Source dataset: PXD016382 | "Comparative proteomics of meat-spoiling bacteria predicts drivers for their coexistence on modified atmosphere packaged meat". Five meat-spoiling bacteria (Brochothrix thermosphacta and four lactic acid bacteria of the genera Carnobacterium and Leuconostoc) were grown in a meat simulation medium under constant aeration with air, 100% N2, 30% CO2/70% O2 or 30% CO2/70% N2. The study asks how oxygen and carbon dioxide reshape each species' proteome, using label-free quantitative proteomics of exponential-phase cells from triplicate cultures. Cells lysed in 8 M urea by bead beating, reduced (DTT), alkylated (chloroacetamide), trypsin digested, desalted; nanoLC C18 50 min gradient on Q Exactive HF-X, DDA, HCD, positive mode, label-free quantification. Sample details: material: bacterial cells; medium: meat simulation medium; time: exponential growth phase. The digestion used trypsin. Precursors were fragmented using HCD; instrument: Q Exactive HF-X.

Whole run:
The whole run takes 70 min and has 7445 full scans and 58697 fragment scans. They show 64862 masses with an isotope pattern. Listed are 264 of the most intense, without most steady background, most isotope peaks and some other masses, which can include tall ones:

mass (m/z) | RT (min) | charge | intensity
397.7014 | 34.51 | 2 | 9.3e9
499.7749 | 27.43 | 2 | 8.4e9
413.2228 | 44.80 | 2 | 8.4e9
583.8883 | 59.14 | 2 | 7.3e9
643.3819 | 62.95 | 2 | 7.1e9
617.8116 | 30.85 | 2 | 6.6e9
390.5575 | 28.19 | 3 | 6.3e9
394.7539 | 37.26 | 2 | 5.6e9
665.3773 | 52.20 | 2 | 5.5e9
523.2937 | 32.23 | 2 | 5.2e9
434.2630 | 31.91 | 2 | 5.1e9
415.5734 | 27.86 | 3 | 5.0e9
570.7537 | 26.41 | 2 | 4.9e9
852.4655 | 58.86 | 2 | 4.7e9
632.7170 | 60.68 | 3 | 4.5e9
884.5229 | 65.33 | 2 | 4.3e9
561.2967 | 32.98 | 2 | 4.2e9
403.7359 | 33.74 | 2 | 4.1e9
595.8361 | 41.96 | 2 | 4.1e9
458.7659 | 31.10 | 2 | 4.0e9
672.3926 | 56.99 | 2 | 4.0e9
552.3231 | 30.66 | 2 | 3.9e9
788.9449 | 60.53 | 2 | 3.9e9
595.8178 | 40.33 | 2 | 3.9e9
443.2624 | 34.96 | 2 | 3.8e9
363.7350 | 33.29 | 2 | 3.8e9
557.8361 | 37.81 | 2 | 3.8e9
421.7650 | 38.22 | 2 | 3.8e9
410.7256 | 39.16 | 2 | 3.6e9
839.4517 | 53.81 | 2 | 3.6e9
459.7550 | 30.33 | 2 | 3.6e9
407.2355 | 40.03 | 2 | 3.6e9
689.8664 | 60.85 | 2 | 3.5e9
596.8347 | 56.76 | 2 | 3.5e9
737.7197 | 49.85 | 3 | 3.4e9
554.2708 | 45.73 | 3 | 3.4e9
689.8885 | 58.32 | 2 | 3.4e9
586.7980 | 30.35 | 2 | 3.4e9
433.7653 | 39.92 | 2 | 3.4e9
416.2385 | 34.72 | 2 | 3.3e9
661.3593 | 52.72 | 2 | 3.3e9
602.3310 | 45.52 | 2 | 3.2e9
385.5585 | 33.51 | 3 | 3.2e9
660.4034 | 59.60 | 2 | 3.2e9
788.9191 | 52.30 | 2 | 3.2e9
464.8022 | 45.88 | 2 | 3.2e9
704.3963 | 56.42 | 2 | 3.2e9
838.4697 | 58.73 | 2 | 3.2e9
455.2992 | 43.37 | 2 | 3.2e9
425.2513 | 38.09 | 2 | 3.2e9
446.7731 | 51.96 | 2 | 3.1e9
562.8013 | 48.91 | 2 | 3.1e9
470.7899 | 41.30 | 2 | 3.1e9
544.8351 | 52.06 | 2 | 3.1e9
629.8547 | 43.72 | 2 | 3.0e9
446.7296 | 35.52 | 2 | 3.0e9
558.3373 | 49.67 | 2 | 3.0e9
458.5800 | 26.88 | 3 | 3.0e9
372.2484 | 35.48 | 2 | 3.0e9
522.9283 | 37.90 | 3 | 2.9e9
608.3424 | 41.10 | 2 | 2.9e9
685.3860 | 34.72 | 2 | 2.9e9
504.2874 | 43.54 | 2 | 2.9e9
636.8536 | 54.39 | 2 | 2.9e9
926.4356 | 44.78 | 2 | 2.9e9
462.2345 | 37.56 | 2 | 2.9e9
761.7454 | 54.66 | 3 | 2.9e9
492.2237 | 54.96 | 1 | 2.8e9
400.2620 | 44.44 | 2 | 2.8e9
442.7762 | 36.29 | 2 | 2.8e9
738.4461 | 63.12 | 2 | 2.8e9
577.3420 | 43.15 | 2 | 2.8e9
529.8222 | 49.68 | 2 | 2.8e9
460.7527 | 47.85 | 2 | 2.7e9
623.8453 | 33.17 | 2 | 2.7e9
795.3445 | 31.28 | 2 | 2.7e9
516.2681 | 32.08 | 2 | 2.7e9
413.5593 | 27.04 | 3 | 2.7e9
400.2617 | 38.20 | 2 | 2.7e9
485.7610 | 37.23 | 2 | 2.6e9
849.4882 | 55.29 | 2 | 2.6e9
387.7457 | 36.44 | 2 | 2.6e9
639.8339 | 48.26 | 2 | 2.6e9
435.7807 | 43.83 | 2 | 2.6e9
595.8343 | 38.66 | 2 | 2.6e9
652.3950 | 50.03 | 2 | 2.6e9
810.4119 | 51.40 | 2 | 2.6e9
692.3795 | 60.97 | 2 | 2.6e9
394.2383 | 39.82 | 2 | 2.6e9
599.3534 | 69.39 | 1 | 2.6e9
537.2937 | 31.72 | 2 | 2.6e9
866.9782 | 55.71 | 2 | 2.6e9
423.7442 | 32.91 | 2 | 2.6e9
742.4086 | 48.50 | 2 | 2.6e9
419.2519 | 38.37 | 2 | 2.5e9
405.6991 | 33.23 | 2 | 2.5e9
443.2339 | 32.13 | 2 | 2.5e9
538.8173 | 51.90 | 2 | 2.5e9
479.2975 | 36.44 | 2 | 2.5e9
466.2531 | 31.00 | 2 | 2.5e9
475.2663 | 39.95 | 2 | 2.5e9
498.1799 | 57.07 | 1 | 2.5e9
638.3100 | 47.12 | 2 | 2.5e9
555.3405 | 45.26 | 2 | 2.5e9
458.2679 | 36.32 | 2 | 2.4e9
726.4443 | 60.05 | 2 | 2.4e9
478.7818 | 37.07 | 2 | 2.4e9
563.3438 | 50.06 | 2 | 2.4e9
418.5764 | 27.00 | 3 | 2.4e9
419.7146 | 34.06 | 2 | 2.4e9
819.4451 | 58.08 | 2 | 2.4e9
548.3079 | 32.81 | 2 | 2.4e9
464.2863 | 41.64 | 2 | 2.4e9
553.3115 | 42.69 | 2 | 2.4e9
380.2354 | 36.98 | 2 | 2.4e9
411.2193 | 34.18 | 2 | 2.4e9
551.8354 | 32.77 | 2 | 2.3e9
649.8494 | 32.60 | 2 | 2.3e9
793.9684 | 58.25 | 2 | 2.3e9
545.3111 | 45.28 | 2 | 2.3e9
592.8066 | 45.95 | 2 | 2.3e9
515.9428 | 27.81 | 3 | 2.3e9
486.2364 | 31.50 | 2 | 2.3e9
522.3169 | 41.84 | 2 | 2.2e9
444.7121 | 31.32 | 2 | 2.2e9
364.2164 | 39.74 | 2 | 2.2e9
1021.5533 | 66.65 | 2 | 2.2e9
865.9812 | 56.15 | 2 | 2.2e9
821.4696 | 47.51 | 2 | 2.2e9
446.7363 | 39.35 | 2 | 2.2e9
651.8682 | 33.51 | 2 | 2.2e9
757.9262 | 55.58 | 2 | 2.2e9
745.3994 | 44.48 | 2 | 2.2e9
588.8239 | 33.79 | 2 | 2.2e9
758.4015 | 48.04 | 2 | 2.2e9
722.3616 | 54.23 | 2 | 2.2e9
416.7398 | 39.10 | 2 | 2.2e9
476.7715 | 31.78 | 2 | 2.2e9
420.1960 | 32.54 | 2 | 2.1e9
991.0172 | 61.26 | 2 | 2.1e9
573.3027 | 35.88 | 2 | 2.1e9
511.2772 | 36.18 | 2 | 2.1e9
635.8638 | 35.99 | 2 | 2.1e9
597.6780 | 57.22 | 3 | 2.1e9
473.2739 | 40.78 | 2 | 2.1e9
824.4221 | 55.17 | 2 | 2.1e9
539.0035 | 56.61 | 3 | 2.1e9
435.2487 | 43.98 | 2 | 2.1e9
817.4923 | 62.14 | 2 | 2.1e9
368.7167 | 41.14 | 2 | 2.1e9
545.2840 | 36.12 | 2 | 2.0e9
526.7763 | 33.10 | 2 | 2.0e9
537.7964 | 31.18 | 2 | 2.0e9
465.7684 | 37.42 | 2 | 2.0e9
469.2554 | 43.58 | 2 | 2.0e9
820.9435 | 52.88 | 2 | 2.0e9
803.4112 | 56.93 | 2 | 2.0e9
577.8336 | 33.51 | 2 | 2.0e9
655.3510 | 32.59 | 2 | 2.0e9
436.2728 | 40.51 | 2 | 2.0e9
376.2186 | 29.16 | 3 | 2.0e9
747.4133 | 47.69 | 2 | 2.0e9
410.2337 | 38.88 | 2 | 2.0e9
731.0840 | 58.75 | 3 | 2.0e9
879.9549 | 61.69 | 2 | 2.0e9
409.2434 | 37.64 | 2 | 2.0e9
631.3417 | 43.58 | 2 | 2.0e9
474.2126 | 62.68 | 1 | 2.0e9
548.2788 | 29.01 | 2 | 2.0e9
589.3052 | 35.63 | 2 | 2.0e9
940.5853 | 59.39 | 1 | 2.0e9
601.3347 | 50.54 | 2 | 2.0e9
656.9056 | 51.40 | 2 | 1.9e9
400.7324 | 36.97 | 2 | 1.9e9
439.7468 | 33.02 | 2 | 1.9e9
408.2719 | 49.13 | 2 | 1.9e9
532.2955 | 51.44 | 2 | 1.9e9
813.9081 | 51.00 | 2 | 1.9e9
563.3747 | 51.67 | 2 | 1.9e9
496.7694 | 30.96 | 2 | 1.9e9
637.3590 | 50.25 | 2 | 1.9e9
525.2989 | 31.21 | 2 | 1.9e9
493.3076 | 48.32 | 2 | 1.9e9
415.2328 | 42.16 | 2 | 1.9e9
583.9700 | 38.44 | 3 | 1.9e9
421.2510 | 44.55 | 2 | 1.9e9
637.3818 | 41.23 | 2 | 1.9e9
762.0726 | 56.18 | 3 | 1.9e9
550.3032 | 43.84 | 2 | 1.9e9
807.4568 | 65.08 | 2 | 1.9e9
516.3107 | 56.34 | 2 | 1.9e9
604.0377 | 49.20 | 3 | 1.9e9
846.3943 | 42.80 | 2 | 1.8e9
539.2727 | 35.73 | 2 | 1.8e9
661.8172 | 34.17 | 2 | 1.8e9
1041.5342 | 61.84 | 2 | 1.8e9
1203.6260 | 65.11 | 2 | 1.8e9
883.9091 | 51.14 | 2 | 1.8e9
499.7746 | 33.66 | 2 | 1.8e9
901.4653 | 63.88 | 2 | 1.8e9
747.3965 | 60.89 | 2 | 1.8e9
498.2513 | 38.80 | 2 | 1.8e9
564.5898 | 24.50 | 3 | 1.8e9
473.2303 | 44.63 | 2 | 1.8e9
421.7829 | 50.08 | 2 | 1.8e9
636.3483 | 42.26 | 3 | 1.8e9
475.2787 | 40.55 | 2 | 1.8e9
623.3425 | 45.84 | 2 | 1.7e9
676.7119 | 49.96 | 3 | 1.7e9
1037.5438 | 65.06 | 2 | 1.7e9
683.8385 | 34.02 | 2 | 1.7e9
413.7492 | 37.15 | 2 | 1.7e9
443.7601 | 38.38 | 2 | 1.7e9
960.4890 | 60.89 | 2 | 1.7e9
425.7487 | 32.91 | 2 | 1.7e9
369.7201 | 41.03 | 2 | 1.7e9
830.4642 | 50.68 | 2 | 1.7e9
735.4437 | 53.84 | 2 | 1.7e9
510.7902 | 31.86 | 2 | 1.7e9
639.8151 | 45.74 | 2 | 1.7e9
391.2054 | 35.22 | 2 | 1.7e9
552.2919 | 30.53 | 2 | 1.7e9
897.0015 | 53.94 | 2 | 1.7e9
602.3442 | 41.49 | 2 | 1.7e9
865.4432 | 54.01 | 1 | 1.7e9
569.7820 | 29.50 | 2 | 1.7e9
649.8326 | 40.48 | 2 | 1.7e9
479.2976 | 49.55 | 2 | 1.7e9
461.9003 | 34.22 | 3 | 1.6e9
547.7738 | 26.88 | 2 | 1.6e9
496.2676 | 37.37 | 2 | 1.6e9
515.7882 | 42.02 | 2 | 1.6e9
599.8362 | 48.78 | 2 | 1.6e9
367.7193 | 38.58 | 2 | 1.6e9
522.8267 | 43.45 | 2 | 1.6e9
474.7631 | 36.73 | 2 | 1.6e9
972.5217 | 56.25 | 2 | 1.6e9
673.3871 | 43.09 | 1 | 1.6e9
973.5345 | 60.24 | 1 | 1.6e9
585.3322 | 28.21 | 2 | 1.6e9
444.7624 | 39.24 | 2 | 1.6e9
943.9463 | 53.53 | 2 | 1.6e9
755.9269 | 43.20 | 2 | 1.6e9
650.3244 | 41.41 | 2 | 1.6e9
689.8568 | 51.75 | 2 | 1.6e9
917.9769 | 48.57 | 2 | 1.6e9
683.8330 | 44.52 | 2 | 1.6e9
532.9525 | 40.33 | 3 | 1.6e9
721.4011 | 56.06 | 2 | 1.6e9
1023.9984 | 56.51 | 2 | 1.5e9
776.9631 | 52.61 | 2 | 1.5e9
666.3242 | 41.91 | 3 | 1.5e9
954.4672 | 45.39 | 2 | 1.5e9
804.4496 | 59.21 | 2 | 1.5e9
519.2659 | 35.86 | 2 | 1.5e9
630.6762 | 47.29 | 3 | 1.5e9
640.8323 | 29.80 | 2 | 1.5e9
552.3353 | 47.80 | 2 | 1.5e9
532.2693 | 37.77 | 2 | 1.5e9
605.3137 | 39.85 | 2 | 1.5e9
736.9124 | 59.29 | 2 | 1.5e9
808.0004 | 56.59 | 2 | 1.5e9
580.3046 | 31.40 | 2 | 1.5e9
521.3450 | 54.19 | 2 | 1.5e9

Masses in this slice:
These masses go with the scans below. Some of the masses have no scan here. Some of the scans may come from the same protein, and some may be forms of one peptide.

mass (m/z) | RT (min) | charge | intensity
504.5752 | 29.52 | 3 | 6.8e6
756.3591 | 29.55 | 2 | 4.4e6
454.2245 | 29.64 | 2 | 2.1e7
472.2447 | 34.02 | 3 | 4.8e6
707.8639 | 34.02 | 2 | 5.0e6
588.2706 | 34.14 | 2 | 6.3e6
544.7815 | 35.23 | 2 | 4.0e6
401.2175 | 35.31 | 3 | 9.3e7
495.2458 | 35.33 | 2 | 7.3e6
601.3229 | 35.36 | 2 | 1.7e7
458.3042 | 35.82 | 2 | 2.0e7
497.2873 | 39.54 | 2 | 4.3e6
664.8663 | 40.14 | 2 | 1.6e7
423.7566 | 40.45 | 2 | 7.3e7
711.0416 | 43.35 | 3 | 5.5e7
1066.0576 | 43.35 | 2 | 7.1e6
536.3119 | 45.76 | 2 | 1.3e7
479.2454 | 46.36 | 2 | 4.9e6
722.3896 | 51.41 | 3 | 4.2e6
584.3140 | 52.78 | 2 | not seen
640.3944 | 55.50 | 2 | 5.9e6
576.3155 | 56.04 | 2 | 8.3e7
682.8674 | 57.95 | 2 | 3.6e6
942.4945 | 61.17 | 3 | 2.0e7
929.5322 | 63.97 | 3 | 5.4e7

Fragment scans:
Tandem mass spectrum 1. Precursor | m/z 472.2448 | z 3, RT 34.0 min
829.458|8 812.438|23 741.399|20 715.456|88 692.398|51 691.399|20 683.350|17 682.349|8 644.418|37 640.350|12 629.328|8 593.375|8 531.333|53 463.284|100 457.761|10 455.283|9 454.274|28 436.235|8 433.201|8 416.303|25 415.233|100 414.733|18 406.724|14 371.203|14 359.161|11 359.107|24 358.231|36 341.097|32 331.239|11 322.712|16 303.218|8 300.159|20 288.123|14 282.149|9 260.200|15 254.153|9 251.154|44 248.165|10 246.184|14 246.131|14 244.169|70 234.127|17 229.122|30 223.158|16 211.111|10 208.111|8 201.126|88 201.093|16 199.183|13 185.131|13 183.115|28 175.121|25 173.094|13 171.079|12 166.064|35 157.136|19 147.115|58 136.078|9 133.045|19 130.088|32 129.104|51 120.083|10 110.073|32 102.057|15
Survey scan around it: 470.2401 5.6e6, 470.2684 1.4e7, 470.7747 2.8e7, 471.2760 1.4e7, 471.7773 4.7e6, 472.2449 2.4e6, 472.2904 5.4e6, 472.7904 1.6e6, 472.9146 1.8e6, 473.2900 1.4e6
Potential peptides:
1. ESC(+57.02)LLATEQHVK	90%
Source protein: Putative metal-dependent HD phosphohydrolase (BTBSAS_20056, A0A2X0QCG2)
Identified fragments: a1+ 102.057, immonium H 110.073, y1-H2O+ 129.104, y1-NH3+ 130.088, immonium C(cam) 133.045, y1+ 147.115, y2+ 246.184, b3-H2O+ 359.107, y6++ 371.203, y7++ 406.724, y5+ 640.350, y6+ 741.399, y7+ 812.438

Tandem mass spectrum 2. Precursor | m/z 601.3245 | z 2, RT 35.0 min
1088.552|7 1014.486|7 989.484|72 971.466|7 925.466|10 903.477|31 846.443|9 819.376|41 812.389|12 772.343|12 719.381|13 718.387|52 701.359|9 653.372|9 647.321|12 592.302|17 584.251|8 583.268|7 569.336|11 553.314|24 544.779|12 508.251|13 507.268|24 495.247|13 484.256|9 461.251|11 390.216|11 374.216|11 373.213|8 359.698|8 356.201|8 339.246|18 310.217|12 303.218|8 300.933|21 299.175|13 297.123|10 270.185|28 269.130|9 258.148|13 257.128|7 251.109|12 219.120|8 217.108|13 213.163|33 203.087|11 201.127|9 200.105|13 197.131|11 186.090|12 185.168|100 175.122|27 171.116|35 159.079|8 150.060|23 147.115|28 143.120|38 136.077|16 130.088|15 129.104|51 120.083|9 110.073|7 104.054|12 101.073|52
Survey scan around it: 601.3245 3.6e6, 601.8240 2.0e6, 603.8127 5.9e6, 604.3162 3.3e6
Potential peptides:
1. IVGIGDYHEAK	99%
Source protein: Adenine deaminase (adeC, A0A2X0QK77)
Identified fragments: immonium H 110.073, y1-H2O+ 129.104, y1-NH3+ 130.088, immonium Y 136.077, int GI-CO 143.120, y1+ 147.115, int GI 171.116, a2+ 185.168, y2-NH3+ 201.127, b2+ 213.163, b3+ 270.185, y4+ 484.256, y9++ 495.247, y10++ 544.779, y5+ 647.321, b7+ 718.387, y7+ 819.376, y9-H2O+ 971.466, y9+ 989.484, y10+ 1088.552

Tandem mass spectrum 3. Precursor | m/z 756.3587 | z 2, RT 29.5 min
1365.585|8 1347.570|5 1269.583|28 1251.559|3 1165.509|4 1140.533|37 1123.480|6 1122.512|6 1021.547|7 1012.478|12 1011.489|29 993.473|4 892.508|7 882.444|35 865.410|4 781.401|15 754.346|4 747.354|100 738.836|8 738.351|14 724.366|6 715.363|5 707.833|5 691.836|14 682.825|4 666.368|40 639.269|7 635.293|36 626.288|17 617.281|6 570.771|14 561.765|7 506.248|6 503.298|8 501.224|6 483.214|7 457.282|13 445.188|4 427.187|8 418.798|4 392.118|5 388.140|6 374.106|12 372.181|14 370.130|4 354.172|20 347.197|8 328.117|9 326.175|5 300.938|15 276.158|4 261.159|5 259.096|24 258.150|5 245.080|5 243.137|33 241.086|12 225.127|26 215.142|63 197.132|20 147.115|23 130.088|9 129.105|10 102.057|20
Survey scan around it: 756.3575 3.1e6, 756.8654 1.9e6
Potential peptides:
1. ELEEETDYRAEK	99%
Source protein: NUDIX hydrolase (CNY62_09705, A0A1D2LV74)
Identified fragments: a1+ 102.057, y1-H2O+ 129.105, y1-NH3+ 130.088, y1+ 147.115, a2+ 215.142, b2-H2O+ 225.127, int EE-H2O 241.086, b2+ 243.137, y2-H2O+ 258.150, int EE 259.096, y2+ 276.158, y3+ 347.197, b3-H2O+ 354.172, int EEE-H2O 370.130, b3+ 372.181, int EEE 388.140, b4-H2O+ 483.214, b4+ 501.224, y4+ 503.298, y8++ 506.248, y9-H2O++ 561.765, y9++ 570.771, y10-H2O++ 626.288, y10++ 635.293, y5+ 666.368, y11-H2O++ 682.825, y11++ 691.836, precursor-H2O++ 747.354, y6+ 781.401, y7-NH3+ 865.410, y7+ 882.444, y8-H2O+ 993.473, y8+ 1011.489, y9-H2O+ 1122.512, y9+ 1140.533, b9+ 1165.509, y10-H2O+ 1251.559, y10+ 1269.583, b11+ 1365.585

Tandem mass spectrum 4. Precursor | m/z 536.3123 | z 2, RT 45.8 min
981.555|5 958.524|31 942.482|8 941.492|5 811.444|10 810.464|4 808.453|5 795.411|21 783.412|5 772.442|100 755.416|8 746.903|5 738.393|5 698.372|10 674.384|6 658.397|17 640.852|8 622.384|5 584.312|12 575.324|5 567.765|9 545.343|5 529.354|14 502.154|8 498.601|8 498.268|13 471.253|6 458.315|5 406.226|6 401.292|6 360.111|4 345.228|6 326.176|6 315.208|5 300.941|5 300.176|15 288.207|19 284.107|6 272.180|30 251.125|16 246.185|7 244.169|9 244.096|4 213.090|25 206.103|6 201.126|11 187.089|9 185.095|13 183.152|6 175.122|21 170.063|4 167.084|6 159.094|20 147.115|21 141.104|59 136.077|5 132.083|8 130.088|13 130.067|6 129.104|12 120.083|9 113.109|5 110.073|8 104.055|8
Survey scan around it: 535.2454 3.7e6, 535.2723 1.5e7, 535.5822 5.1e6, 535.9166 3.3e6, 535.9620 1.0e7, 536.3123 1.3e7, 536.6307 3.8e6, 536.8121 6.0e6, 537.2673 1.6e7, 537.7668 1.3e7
Potential peptides:
1. IWNEQLIR	90%
Source protein: Nitric oxide synthase oxygenase (CNY62_08175, A0A1D2KTT3)
Identified fragments: immonium W 159.094, y1+ 175.122, a2+ 272.180, y2+ 288.207, b2+ 300.176, y3+ 401.292, y7-NH3++ 471.253, y4+ 529.354, y5+ 658.397, y6-NH3+ 755.416, y6+ 772.442, y7-NH3+ 941.492, y7+ 958.524
Probably co-isolated: LPDIGEGIHEGEIVK/3 at m/z 535.96, with y1+ 147.115, y2+ 246.185, b3+ 326.176, y6+ 674.384, y7+ 811.444, y9+ 981.555

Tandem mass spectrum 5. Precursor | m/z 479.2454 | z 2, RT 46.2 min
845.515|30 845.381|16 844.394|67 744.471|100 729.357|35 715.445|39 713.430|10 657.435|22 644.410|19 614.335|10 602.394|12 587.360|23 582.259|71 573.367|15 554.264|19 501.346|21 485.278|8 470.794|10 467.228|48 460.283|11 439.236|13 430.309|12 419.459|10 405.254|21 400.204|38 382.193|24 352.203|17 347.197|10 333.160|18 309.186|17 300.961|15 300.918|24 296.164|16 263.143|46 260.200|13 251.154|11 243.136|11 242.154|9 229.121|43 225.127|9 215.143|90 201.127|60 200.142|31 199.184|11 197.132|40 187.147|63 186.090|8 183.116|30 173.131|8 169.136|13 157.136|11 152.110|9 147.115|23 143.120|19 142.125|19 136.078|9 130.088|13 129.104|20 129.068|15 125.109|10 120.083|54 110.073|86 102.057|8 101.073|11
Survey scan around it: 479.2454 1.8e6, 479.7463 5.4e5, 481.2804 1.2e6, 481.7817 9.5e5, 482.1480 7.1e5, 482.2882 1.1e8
Potential peptides:
1. LDDIYYR	35%
2. none of these	65%
Source protein: Uncharacterized protein (BTBSAS_140023, A0A2X0S5M4), if the peptide is right
Identified fragments: immonium Y 136.078, a2+ 201.127, b2+ 229.121, y4+ 614.335, y5+ 729.357, y6+ 844.394

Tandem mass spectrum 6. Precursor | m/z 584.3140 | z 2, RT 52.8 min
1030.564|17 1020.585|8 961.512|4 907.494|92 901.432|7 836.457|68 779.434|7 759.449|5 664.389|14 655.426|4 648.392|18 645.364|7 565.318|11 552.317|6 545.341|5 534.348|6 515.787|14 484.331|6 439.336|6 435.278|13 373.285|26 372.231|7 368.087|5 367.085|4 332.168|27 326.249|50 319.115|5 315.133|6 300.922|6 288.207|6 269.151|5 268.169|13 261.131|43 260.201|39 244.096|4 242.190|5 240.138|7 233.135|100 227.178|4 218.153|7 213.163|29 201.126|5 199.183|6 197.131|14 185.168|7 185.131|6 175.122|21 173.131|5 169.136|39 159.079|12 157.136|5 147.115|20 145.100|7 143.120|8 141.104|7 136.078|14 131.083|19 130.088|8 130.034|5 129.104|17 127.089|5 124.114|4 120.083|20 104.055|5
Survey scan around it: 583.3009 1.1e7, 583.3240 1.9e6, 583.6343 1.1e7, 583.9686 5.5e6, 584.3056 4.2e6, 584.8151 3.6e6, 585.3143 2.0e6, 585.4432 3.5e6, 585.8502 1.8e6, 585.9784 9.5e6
Potential peptides:
1. M(+15.99)LAGMNVFIR	99%
Source protein: Adenine deaminase (adeC, A0A2X0QK77)
Identified fragments: immonium M 104.055, immonium F 120.083, int LA-CO 157.136, y1+ 175.122, int LA 185.131, b2-CH4SO+ 197.131, a2+ 233.135, b2+ 261.131, b3-CH4SO+ 268.169, y2+ 288.207, b3+ 332.168, y3+ 435.278, y4+ 534.348, precursor-CH4SO++ 552.317, y5+ 648.392, y6+ 779.434, y7+ 836.457, y8+ 907.494, y9+ 1020.585

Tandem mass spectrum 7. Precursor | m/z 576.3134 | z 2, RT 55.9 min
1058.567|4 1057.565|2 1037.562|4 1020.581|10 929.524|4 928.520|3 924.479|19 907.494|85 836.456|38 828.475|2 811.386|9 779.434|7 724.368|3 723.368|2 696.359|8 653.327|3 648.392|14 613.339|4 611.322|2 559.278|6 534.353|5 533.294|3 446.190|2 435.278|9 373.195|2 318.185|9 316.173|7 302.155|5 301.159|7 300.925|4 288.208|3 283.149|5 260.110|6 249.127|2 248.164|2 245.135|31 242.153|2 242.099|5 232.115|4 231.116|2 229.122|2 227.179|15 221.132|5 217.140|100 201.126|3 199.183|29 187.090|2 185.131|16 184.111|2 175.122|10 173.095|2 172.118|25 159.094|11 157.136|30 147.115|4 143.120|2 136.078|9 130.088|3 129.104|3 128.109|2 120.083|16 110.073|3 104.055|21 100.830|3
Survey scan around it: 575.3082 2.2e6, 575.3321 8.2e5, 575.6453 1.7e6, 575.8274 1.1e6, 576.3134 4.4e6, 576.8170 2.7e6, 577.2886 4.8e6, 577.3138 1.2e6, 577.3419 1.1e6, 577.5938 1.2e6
Against scan 6, the neutral mass is about 16.00 Da lighter. The peaks in common include scan 6's y1+, y2+, y3+, y5+, y6+, y7+, y8+ and y9+. Moved by the same mass: scan 6's b2+ to 245.135, b3+ to 316.173.
Potential peptides:
1. MLAGMNVFIR	99%
Source protein: Adenine deaminase (adeC, A0A2X0QK77)
Identified fragments: immonium M 104.055, immonium F 120.083, int LA-CO 157.136, y1+ 175.122, int LA 185.131, a2+ 217.140, int LAG 242.153, b2+ 245.135, int AGM 260.110, y2+ 288.208, b3+ 316.173, b4+ 373.195, y3+ 435.278, y5+ 648.392, y6+ 779.434, y7+ 836.456, y8+ 907.494, y9+ 1020.581

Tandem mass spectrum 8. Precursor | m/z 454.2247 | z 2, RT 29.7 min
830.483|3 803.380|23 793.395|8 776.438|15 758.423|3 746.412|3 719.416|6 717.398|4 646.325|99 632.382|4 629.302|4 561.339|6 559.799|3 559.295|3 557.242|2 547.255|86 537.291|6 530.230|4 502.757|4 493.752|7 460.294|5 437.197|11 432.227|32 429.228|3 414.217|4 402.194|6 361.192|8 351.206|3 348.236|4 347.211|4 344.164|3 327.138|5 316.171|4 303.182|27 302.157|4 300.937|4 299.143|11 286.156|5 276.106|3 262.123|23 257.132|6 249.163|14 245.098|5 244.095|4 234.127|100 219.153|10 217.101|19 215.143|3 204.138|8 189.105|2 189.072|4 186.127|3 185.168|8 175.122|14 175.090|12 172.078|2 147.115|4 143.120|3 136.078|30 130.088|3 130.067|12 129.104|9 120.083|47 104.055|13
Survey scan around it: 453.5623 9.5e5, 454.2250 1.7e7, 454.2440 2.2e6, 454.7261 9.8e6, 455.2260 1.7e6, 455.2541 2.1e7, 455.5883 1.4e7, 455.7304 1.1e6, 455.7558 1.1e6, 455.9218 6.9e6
Potential peptides:
1. NFVDEQR	99%
Source protein: Nitric oxide synthase oxygenase (CNY62_08175, A0A1D2KTT3)
Identified fragments: immonium F 120.083, y1+ 175.122, a2+ 234.127, b2-NH3+ 245.098, b2+ 262.123, y2-NH3+ 286.156, y2+ 303.182, b3-NH3+ 344.164, b3+ 361.192, y3-H2O+ 414.217, y3+ 432.227, y4-NH3+ 530.230, y4+ 547.255, y5-NH3+ 629.302, y5+ 646.325, y6+ 793.395

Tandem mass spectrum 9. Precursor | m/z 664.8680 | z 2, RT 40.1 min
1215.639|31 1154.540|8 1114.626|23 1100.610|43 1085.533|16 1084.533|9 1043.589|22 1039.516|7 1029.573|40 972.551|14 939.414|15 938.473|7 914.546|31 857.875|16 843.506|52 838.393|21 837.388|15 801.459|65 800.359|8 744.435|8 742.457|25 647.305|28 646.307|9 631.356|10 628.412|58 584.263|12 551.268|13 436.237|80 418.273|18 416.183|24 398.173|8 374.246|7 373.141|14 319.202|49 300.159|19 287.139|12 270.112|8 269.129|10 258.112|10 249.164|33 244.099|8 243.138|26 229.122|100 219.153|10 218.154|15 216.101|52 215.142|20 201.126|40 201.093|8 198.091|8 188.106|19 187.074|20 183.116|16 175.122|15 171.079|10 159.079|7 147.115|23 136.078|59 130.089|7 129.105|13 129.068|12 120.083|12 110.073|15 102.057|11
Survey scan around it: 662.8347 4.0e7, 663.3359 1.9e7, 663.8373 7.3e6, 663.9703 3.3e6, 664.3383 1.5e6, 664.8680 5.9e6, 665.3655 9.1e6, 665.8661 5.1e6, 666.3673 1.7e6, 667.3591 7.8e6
Potential peptides:
1. IDAGETNPLVTAK	99%
Source protein: NUDIX hydrolase (CNY62_09705, A0A1D2LV74)
Identified fragments: immonium E 102.057, y1-H2O+ 129.105, y1-NH3+ 130.089, y1+ 147.115, a2+ 201.126, y2+ 218.154, b2+ 229.122, int DAG 244.099, int AGE 258.112, b3+ 300.159, y3+ 319.202, int DAGE 373.141, y4+ 418.273, y6+ 628.412, y7+ 742.457, y8+ 843.506, y9+ 972.551, y10+ 1029.573, y11+ 1100.610, y12+ 1215.639

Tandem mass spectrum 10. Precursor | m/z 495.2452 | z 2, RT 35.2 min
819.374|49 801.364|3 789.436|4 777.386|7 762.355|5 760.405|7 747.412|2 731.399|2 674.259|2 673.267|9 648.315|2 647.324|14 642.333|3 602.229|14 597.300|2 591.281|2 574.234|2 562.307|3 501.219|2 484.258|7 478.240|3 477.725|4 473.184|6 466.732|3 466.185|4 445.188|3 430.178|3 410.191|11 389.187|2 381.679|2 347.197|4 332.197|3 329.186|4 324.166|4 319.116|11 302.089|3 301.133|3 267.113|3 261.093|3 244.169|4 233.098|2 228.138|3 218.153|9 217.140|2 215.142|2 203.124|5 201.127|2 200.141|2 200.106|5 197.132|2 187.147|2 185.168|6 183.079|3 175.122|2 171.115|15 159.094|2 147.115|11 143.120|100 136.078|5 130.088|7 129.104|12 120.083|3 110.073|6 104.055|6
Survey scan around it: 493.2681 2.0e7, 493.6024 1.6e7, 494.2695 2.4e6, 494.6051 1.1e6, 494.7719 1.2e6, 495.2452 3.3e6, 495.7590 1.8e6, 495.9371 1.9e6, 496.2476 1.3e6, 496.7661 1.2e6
Against scan 2, the neutral mass is about 212.16 Da lighter. The two peak together, so the shorter may have broken off the longer in the ion source. The peaks in common include that scan's y1+, y4+, y5+ and y7+.
Potential peptides:
1. GIGDYHEAK	99%
Source protein: Adenine deaminase (adeC, A0A2X0QK77)
Identified fragments: immonium H 110.073, y1-H2O+ 129.104, y1-NH3+ 130.088, immonium Y 136.078, a2+ 143.120, y1+ 147.115, b2+ 171.115, a3+ 200.141, y2-NH3+ 201.127, y2+ 218.153, b3+ 228.138, int HE 267.113, int YH 301.133, y5++ 324.166, y3-H2O+ 329.186, y3+ 347.197, y6++ 381.679, y7++ 410.191, int YHE 430.178, y8++ 466.732, int GDYH 473.184, y4+ 484.258, int YHEA 501.219, y5+ 647.324, y6+ 762.355, y7-H2O+ 801.364, y7+ 819.374

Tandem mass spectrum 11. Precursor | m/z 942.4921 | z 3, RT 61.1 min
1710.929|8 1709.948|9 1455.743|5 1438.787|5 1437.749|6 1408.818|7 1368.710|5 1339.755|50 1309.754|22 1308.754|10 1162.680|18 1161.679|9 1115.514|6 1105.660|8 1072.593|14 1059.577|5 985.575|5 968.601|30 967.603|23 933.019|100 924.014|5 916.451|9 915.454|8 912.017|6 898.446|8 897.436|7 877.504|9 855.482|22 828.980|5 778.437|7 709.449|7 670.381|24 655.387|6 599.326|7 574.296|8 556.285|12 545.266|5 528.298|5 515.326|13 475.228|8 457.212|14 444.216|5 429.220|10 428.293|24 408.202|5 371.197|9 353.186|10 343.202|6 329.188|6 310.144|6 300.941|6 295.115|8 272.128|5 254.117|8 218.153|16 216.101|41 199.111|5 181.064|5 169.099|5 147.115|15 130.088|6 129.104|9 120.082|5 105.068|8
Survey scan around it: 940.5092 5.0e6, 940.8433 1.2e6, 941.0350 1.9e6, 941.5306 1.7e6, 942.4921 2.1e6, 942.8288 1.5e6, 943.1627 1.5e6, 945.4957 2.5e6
Potential peptides:
1. SQLDTYFM(+15.99)LPSSVPAVSFEHAGAILK isolated at M+1	90%
Source protein: Adenine deaminase (adeC, A0A2X0QK77)
Identified fragments: immonium F 120.082, y1-H2O+ 129.104, y1-NH3+ 130.088, y1+ 147.115, b2+ 216.101, int PSS-H2O 254.117, int PSS 272.128, b3+ 329.188, int PSSV 371.197, int FM(+15.99)L 408.202, b4+ 444.216, b5+ 545.266, y13++ 670.381, y7+ 709.449, y17++ 855.482, y18++ 912.017, y10+ 1072.593, b9+ 1115.514, y13+ 1339.755, y17+ 1709.948

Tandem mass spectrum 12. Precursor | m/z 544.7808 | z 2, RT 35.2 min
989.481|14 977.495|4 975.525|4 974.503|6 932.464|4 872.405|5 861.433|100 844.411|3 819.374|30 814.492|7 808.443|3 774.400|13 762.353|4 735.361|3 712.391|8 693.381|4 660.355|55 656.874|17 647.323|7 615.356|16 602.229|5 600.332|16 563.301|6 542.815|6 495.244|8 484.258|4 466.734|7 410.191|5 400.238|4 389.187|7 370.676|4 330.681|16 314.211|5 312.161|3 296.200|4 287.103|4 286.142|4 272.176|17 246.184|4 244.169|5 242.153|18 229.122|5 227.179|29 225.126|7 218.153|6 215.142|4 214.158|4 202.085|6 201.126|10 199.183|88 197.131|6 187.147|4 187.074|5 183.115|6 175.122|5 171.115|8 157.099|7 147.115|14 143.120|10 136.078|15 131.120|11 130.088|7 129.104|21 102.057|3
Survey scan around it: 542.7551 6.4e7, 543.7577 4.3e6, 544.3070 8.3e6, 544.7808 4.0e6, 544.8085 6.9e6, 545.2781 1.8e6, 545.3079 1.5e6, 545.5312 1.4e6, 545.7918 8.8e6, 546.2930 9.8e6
Relative to scan 10, the neutral mass is about 99.07 Da heavier. Shared peaks include scan 10's y1+, y2+, y4+, y5+, y6+, y7+, y7++ and y8++.
Potential peptides:
1. VGIGDYHEAK	99%
Source protein: Adenine deaminase (adeC, A0A2X0QK77)
Identified fragments: immonium E 102.057, a2+ 129.104, y1-NH3+ 130.088, immonium Y 136.078, y1+ 147.115, b2+ 157.099, y2-NH3+ 201.126, y2+ 218.153, int IGD 286.142, y7++ 410.191, y8++ 466.734, y4+ 484.258, y9++ 495.244, y5+ 647.323, y6+ 762.353, y7+ 819.374, y8+ 932.464, y9+ 989.481

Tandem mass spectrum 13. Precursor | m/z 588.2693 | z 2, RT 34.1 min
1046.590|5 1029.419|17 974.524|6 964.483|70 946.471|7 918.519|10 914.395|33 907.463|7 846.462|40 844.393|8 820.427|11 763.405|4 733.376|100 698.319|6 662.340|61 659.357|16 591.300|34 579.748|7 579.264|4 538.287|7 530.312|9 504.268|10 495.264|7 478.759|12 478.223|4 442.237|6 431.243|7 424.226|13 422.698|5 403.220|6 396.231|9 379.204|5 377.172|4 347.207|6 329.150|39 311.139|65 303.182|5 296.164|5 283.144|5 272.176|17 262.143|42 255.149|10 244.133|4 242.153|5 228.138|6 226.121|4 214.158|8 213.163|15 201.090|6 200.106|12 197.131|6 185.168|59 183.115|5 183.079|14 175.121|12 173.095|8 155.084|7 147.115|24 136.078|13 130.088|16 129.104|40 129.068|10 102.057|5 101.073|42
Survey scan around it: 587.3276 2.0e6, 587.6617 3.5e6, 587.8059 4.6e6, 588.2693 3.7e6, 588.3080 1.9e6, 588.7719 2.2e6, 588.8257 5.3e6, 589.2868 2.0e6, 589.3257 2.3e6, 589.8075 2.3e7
Potential peptides:
1. RFSFC(+57.02)TDDK	99%
Source protein: Adenine deaminase (adeC, A0A2X0QK77)
Identified fragments: y1-H2O+ 129.104, y1-NH3+ 130.088, y1+ 147.115, y2-H2O+ 244.133, y2+ 262.143, y3+ 377.172, y4+ 478.223, b4+ 538.287, precursor-H2O++ 579.264, b5+ 698.319, b7+ 914.395, b8+ 1029.419
Probably co-isolated: EAQIAASTMPR/2 at m/z 587.81, with y1+ 175.121, b2+ 201.090, y2+ 272.176, b3+ 329.150, y3+ 403.220, b4+ 442.237, y4+ 504.268, y5+ 591.300, y6+ 662.340, y7+ 733.376, y8+ 846.462, y9+ 974.524

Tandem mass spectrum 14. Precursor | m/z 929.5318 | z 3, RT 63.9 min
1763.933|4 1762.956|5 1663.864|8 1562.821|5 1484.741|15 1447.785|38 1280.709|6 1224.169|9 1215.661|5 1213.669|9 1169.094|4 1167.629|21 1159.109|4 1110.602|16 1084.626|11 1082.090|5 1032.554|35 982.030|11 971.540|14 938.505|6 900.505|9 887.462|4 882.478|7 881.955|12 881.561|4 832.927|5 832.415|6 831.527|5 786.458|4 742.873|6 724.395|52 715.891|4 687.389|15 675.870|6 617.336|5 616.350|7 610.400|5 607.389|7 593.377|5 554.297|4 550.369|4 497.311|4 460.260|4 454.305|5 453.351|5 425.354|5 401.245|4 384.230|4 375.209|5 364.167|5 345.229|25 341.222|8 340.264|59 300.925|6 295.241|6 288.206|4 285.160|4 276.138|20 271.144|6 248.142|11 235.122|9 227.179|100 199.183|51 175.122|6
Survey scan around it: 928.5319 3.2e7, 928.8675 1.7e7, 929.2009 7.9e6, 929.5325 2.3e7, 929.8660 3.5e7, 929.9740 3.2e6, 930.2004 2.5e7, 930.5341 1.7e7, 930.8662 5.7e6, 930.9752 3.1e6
Potential peptides:
1. ILLLNGVTSIVTDPHEIANVAGVDGIR	99%
Source protein: Adenine deaminase (adeC, A0A2X0QK77)
Identified fragments: y1+ 175.122, a2+ 199.183, b2+ 227.179, int PH 235.122, int NGV 271.144, int LNG 285.160, y2+ 288.206, b3+ 340.264, int LLN 341.222, y3+ 345.229, int PHE 364.167, int LNGV 384.230, int VTSI 401.245, a4+ 425.354, b4+ 453.351, y4+ 460.260, b5-NH3+ 550.369, b6-NH3+ 607.389, y6+ 616.350, y13++ 675.870, y7+ 687.389, y14++ 724.395, y8+ 786.458, y9+ 900.505, y18++ 938.505, y10+ 971.540, y19++ 982.030, y20++ 1032.554, y21++ 1082.090, y11+ 1084.626, y22++ 1110.602, y23-NH3++ 1159.109, y23++ 1167.629, y12+ 1213.669, y24-NH3++ 1215.661, y24++ 1224.169, y25++ 1280.709, y14+ 1447.785, y15+ 1562.821, y16+ 1663.864

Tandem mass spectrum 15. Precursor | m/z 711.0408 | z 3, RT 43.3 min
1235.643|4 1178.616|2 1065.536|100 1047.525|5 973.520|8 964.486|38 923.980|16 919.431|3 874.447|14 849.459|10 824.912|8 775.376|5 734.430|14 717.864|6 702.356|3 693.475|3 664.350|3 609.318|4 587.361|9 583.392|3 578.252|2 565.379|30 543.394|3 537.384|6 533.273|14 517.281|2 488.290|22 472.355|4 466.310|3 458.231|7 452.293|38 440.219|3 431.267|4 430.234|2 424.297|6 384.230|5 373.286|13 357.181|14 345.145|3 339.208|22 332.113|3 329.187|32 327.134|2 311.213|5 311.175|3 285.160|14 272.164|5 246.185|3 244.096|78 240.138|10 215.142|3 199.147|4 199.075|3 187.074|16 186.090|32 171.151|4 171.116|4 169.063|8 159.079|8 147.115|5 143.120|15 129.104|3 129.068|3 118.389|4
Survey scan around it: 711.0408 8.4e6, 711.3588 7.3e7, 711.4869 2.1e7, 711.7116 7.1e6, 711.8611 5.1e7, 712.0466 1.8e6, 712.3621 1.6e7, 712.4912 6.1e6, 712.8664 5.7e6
Potential peptides:
1. GQVVVVDGERDEALFNQQK	99%
Source protein: Adenine deaminase (adeC, A0A2X0QK77)
Identified fragments: y1-H2O+ 129.104, y1+ 147.115, b2-NH3+ 169.063, b2+ 186.090, b3+ 285.160, b4+ 384.230, y4+ 517.281, y5+ 664.350, y12++ 717.864, y13++ 775.376, y14++ 824.912, y15++ 874.447, y16++ 923.980, y17++ 973.520

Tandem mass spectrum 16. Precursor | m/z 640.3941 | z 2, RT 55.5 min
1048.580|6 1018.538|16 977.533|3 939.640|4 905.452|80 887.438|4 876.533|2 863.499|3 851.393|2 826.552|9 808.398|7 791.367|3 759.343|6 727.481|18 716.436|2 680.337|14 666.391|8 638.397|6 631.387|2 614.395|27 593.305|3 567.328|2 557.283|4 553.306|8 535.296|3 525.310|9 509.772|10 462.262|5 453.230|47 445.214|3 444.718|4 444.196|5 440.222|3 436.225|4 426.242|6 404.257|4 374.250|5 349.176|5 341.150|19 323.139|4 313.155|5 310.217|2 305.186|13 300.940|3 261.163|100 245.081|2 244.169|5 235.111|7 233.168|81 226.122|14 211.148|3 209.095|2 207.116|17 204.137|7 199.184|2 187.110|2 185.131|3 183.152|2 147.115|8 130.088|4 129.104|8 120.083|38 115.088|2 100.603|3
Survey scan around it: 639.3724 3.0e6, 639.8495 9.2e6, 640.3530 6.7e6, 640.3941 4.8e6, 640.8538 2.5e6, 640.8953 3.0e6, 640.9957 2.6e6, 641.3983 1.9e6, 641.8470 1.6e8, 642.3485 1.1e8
Potential peptides:
1. KN(-17.03)DLVLPLVTGK	65%
2. none of these	35%
Source protein: Adenine deaminase (adeC, A0A2X0QK77), if the peptide is right
Identified fragments: y1-H2O+ 129.104, y1-NH3+ 130.088, y1+ 147.115, y2-NH3+ 187.110, y2+ 204.137, b2-NH3+ 209.095, b2+ 226.122, y3+ 305.186, int VLP 310.217, a3+ 313.155, b3-H2O+ 323.139, b3+ 341.150, y4+ 404.257, b4-H2O+ 436.225, a5+ 525.310, b5-H2O+ 535.296, b5+ 553.306, y6+ 614.395, precursor-H2O++ 631.387, a6+ 638.397, b6+ 666.391, y7+ 727.481, y8+ 826.552, b8+ 876.533, y9+ 939.640

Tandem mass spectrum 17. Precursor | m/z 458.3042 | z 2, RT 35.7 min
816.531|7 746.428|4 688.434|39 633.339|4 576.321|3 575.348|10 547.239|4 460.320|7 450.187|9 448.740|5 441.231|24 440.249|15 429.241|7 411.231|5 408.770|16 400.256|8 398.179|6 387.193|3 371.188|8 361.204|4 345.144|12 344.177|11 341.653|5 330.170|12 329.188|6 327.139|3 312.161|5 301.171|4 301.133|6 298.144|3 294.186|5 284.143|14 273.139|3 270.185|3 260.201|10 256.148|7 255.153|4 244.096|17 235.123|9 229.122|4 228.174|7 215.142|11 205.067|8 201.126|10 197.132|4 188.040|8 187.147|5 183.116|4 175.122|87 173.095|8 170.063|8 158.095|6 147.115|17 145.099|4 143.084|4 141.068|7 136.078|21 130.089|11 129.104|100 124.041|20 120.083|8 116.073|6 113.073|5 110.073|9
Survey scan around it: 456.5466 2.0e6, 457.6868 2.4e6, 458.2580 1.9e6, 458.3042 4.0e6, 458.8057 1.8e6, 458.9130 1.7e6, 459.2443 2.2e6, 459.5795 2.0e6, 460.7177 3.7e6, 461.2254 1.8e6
Potential peptides:
1. VKIDTVIK	99%
Source protein: Adenine deaminase (adeC, A0A2X0QK77)
Identified fragments: y1-H2O+ 129.104, y1-NH3+ 130.089, y1+ 147.115, b2+ 228.174, y2+ 260.201, y7-NH3++ 400.256, y7++ 408.770, y4+ 460.320, y5+ 575.348, y6+ 688.434, y7+ 816.531

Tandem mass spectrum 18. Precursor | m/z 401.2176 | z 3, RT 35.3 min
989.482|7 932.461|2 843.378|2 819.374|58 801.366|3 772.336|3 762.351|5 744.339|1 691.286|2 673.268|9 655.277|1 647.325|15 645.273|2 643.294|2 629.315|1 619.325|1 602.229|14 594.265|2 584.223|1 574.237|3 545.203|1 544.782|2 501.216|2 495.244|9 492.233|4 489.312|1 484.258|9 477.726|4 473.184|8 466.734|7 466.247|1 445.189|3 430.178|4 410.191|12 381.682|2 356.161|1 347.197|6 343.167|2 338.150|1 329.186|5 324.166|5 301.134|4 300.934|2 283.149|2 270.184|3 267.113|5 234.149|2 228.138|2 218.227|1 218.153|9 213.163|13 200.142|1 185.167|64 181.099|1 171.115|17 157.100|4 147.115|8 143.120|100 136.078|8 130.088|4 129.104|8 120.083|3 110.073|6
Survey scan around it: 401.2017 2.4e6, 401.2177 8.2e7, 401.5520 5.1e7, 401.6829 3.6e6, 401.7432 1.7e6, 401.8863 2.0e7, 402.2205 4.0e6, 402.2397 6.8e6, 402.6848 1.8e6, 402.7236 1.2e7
Same neutral mass as scan 2, at another charge and at about the same time. Recurring here: scan 2's b3+, y1+, y4+, y5+, y7+, y9+, y9++ and y10++.
Potential peptides:
1. IVGIGDYHEAK	99%
Source protein: Adenine deaminase (adeC, A0A2X0QK77)
Identified fragments: immonium H 110.073, y1-H2O+ 129.104, y1-NH3+ 130.088, immonium Y 136.078, int GI-CO 143.120, y1+ 147.115, int VG 157.100, int GI 171.115, a2+ 185.167, y2-H2O+ 200.142, b2+ 213.163, y2+ 218.153, int GIG 228.138, int HE 267.113, b3+ 270.184, int YH 301.134, y5++ 324.166, y3-H2O+ 329.186, int HEA 338.150, int GIGD 343.167, y3+ 347.197, y6++ 381.682, y7++ 410.191, int YHE 430.178, y4-H2O+ 466.247, y8++ 466.734, int GDYH 473.184, y4+ 484.258, y9++ 495.244, int YHEA 501.216, y10++ 544.782, int DYHE 545.203, y5-H2O+ 629.315, y5+ 647.325, y6-H2O+ 744.339, y6+ 762.351, y7-H2O+ 801.366, y7+ 819.374, y8+ 932.461, y9+ 989.482

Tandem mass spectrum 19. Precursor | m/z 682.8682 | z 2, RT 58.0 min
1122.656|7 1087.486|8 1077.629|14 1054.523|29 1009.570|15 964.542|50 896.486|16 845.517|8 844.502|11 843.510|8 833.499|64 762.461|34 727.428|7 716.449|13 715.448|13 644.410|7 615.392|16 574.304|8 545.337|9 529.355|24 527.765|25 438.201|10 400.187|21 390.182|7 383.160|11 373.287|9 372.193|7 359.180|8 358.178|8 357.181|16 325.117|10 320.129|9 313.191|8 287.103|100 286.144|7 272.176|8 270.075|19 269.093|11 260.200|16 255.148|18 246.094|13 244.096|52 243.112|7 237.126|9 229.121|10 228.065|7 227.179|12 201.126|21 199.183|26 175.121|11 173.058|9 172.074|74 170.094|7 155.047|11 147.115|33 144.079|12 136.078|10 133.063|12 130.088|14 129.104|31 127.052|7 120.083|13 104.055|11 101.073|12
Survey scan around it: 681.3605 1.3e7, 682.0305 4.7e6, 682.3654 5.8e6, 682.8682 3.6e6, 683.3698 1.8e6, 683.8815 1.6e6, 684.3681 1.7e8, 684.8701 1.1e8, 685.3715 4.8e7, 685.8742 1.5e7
Potential peptides:
1. NGDLMAFNQLLK isolated at M+1	99%
Source protein: RNA polymerase sigma factor SigS (CNY62_06385, A0A291KGJ0)
Identified fragments: immonium Q 101.073, immonium M 104.055, immonium F 120.083, y1-H2O+ 129.104, y1-NH3+ 130.088, a2+ 144.079, y1+ 147.115, b2-NH3+ 155.047, b2+ 172.074, int GD 173.058, int LL-CO 199.183, int DL-CO 201.126, int LL 227.179, int DL 229.121, int NQ 243.112, y2+ 260.200, b3-H2O+ 269.093, b3-NH3+ 270.075, int GDL 286.144, b3+ 287.103, a4+ 372.193, y3+ 373.287, b4-NH3+ 383.160, int FNQ 390.182, b4+ 400.187, y5+ 615.392, y6+ 762.461, y7+ 833.499, y8+ 964.542, y9+ 1077.629

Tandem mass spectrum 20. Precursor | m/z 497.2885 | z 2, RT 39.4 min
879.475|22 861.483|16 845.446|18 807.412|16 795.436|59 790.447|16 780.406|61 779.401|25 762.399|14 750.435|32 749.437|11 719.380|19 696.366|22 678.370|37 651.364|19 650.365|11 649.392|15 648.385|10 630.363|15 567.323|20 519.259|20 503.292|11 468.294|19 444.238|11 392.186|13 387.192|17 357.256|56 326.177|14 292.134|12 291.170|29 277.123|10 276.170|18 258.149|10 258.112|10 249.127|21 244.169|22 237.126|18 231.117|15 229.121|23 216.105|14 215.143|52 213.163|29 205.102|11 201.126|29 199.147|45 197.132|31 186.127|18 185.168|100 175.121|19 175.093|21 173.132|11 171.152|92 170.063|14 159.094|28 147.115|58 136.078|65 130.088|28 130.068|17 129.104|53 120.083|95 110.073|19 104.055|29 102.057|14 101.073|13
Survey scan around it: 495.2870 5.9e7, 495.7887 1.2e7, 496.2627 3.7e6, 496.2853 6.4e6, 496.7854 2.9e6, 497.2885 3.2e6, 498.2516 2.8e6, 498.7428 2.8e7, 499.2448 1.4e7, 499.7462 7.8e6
Potential peptides:
1. VVVEYISGK	90%
Source protein: RNA polymerase sigma factor SigS (CNY62_06385, A0A291KGJ0)
Identified fragments: immonium E 102.057, y1-H2O+ 129.104, y1-NH3+ 130.088, immonium Y 136.078, y1+ 147.115, a2+ 171.152, y2-H2O+ 186.127, b2+ 199.147, int ISG 258.149, y3+ 291.170, int VEY 392.186, y5+ 567.323, y6+ 696.366, b7+ 790.447, y7+ 795.436

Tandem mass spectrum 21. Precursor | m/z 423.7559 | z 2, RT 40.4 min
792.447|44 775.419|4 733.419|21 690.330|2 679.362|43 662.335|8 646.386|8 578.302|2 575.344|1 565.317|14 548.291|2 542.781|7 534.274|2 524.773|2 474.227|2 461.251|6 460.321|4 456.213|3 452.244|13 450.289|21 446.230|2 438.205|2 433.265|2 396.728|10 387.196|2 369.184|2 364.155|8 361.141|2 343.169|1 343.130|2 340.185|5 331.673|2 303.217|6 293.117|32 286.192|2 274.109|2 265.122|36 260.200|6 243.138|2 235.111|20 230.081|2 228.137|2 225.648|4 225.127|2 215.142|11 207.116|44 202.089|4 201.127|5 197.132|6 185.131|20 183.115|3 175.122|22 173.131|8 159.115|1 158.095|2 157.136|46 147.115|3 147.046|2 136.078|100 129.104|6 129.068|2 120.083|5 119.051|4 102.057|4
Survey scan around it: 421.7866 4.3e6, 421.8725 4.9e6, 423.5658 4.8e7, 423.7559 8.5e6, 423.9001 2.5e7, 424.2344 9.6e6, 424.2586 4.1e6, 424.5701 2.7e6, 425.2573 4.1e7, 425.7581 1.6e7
Potential peptides:
1. ISADSIIK	90%
Source protein: Adenine deaminase (adeC, A0A2X0QK77)
Identified fragments: y1-H2O+ 129.104, y1+ 147.115, a2+ 173.131, b2-H2O+ 183.115, b2+ 201.127, y2+ 260.200, b4-H2O+ 369.184, b4+ 387.196, a5+ 446.230, b5-H2O+ 456.213, y4+ 460.321, b5+ 474.227, y5+ 575.344, y6+ 646.386, y7+ 733.419

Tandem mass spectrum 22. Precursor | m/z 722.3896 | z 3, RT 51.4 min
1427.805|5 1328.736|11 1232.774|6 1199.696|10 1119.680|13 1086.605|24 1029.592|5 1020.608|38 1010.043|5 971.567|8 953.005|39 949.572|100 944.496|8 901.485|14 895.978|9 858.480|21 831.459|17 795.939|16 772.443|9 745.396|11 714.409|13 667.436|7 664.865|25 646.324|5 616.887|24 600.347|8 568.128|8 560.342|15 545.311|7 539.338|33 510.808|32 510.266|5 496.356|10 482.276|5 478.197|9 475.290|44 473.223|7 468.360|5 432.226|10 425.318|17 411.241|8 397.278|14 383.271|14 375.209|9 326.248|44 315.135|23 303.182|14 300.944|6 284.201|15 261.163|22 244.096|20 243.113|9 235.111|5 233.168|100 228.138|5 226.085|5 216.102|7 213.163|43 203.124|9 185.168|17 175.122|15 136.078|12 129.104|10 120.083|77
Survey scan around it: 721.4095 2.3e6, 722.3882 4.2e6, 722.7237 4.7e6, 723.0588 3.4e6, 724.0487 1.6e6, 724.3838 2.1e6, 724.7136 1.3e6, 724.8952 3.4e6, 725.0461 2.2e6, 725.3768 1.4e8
Potential peptides:
1. FINEAYVELGKENLIEQR	99%
Source protein: Nitric oxide synthase oxygenase (CNY62_08175, A0A1D2KTT3)
Identified fragments: immonium F 120.083, immonium Y 136.078, y1+ 175.122, int NE-CO 216.102, int NE-H2O 226.085, int IN 228.138, a2+ 233.168, int AY 235.111, int NE 244.096, b2+ 261.163, y2+ 303.182, int NEA 315.135, b3+ 375.209, y3+ 432.226, int NEAY 478.197, y4+ 545.311, y10++ 600.347, y11++ 664.865, y12++ 714.409, y6+ 772.443, y13++ 795.939, y14++ 831.459, y15++ 895.978, y7+ 901.485, y16-NH3++ 944.496, y16++ 953.005, y8+ 1029.592, y9+ 1086.605, y10+ 1199.696, y11+ 1328.736, y12+ 1427.805
Probably co-isolated: MVNQIIVDELNR/2 at m/z 722.40, with b4+ 473.223, y5+ 646.324, y6+ 745.396, y7+ 858.480, y8+ 971.567

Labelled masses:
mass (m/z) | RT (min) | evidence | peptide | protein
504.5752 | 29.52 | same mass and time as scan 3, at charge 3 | ELEEETDYRAEK | NUDIX hydrolase (A0A1D2LV74)
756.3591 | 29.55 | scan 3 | ELEEETDYRAEK | NUDIX hydrolase (A0A1D2LV74)
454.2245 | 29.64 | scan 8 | NFVDEQR | Nitric oxide synthase oxygenase (A0A1D2KTT3)
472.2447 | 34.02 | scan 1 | ESC(+57.02)LLATEQHVK | Putative metal-dependent HD phosphohydrolase (A0A2X0QCG2)
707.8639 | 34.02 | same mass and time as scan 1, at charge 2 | ESC(+57.02)LLATEQHVK | Putative metal-dependent HD phosphohydrolase (A0A2X0QCG2)
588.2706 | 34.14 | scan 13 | RFSFC(+57.02)TDDK | adeC
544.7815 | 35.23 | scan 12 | VGIGDYHEAK | adeC
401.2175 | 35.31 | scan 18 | IVGIGDYHEAK | adeC
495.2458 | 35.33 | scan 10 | GIGDYHEAK | adeC
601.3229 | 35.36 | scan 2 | IVGIGDYHEAK | adeC
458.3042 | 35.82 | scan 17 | VKIDTVIK | adeC
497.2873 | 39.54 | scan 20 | VVVEYISGK | RNA polymerase sigma factor SigS (A0A291KGJ0)
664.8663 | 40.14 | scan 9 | IDAGETNPLVTAK | NUDIX hydrolase (A0A1D2LV74)
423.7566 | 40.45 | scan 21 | ISADSIIK | adeC
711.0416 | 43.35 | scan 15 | GQVVVVDGERDEALFNQQK | adeC
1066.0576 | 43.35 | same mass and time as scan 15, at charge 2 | GQVVVVDGERDEALFNQQK | adeC
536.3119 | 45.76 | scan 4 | IWNEQLIR | Nitric oxide synthase oxygenase (A0A1D2KTT3)
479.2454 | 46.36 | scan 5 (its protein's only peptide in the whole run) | LDDIYYR (only a guess) | Uncharacterized protein (A0A2X0S5M4), if the peptide is right (rests on one peptide)
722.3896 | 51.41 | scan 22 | FINEAYVELGKENLIEQR | Nitric oxide synthase oxygenase (A0A1D2KTT3)
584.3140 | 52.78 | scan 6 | M(+15.99)LAGMNVFIR | adeC
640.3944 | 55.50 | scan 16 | KN(-17.03)DLVLPLVTGK (uncertain) | adeC, if the peptide is right
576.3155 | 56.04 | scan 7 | MLAGMNVFIR | adeC
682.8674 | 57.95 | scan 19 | NGDLMAFNQLLK isolated at M+1 | RNA polymerase sigma factor SigS (A0A291KGJ0)
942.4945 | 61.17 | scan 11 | SQLDTYFM(+15.99)LPSSVPAVSFEHAGAILK isolated at M+1 | adeC
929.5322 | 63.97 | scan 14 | ILLLNGVTSIVTDPHEIANVAGVDGIR | adeC

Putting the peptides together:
- Scans 2, 6, 7, 10, 11, 12, 13, 14, 15, 17, 18 and 21: 10 peptides of Adenine deaminase (adeC, A0A2X0QK77). These scans cover residues 19-26, 50-60, 94-120, 129-154, 236-245, 267-275, 340-347 and 349-367 of its 580 residues. Scan 16 may belong here too.
- Scans 3 and 9: 2 peptides of NUDIX hydrolase (CNY62_09705, A0A1D2LV74). These scans cover residues 79-91 and 93-104 of its 183 residues.
- Scans 4, 8 and 22: 3 peptides of Nitric oxide synthase oxygenase (CNY62_08175, A0A1D2KTT3). These scans cover residues 17-34, 123-130 and 246-252 of its 370 residues.
- Scans 19 and 20: 2 peptides of RNA polymerase sigma factor SigS (CNY62_06385, A0A291KGJ0). These scans cover residues 22-33 and 167-175 of its 205 residues.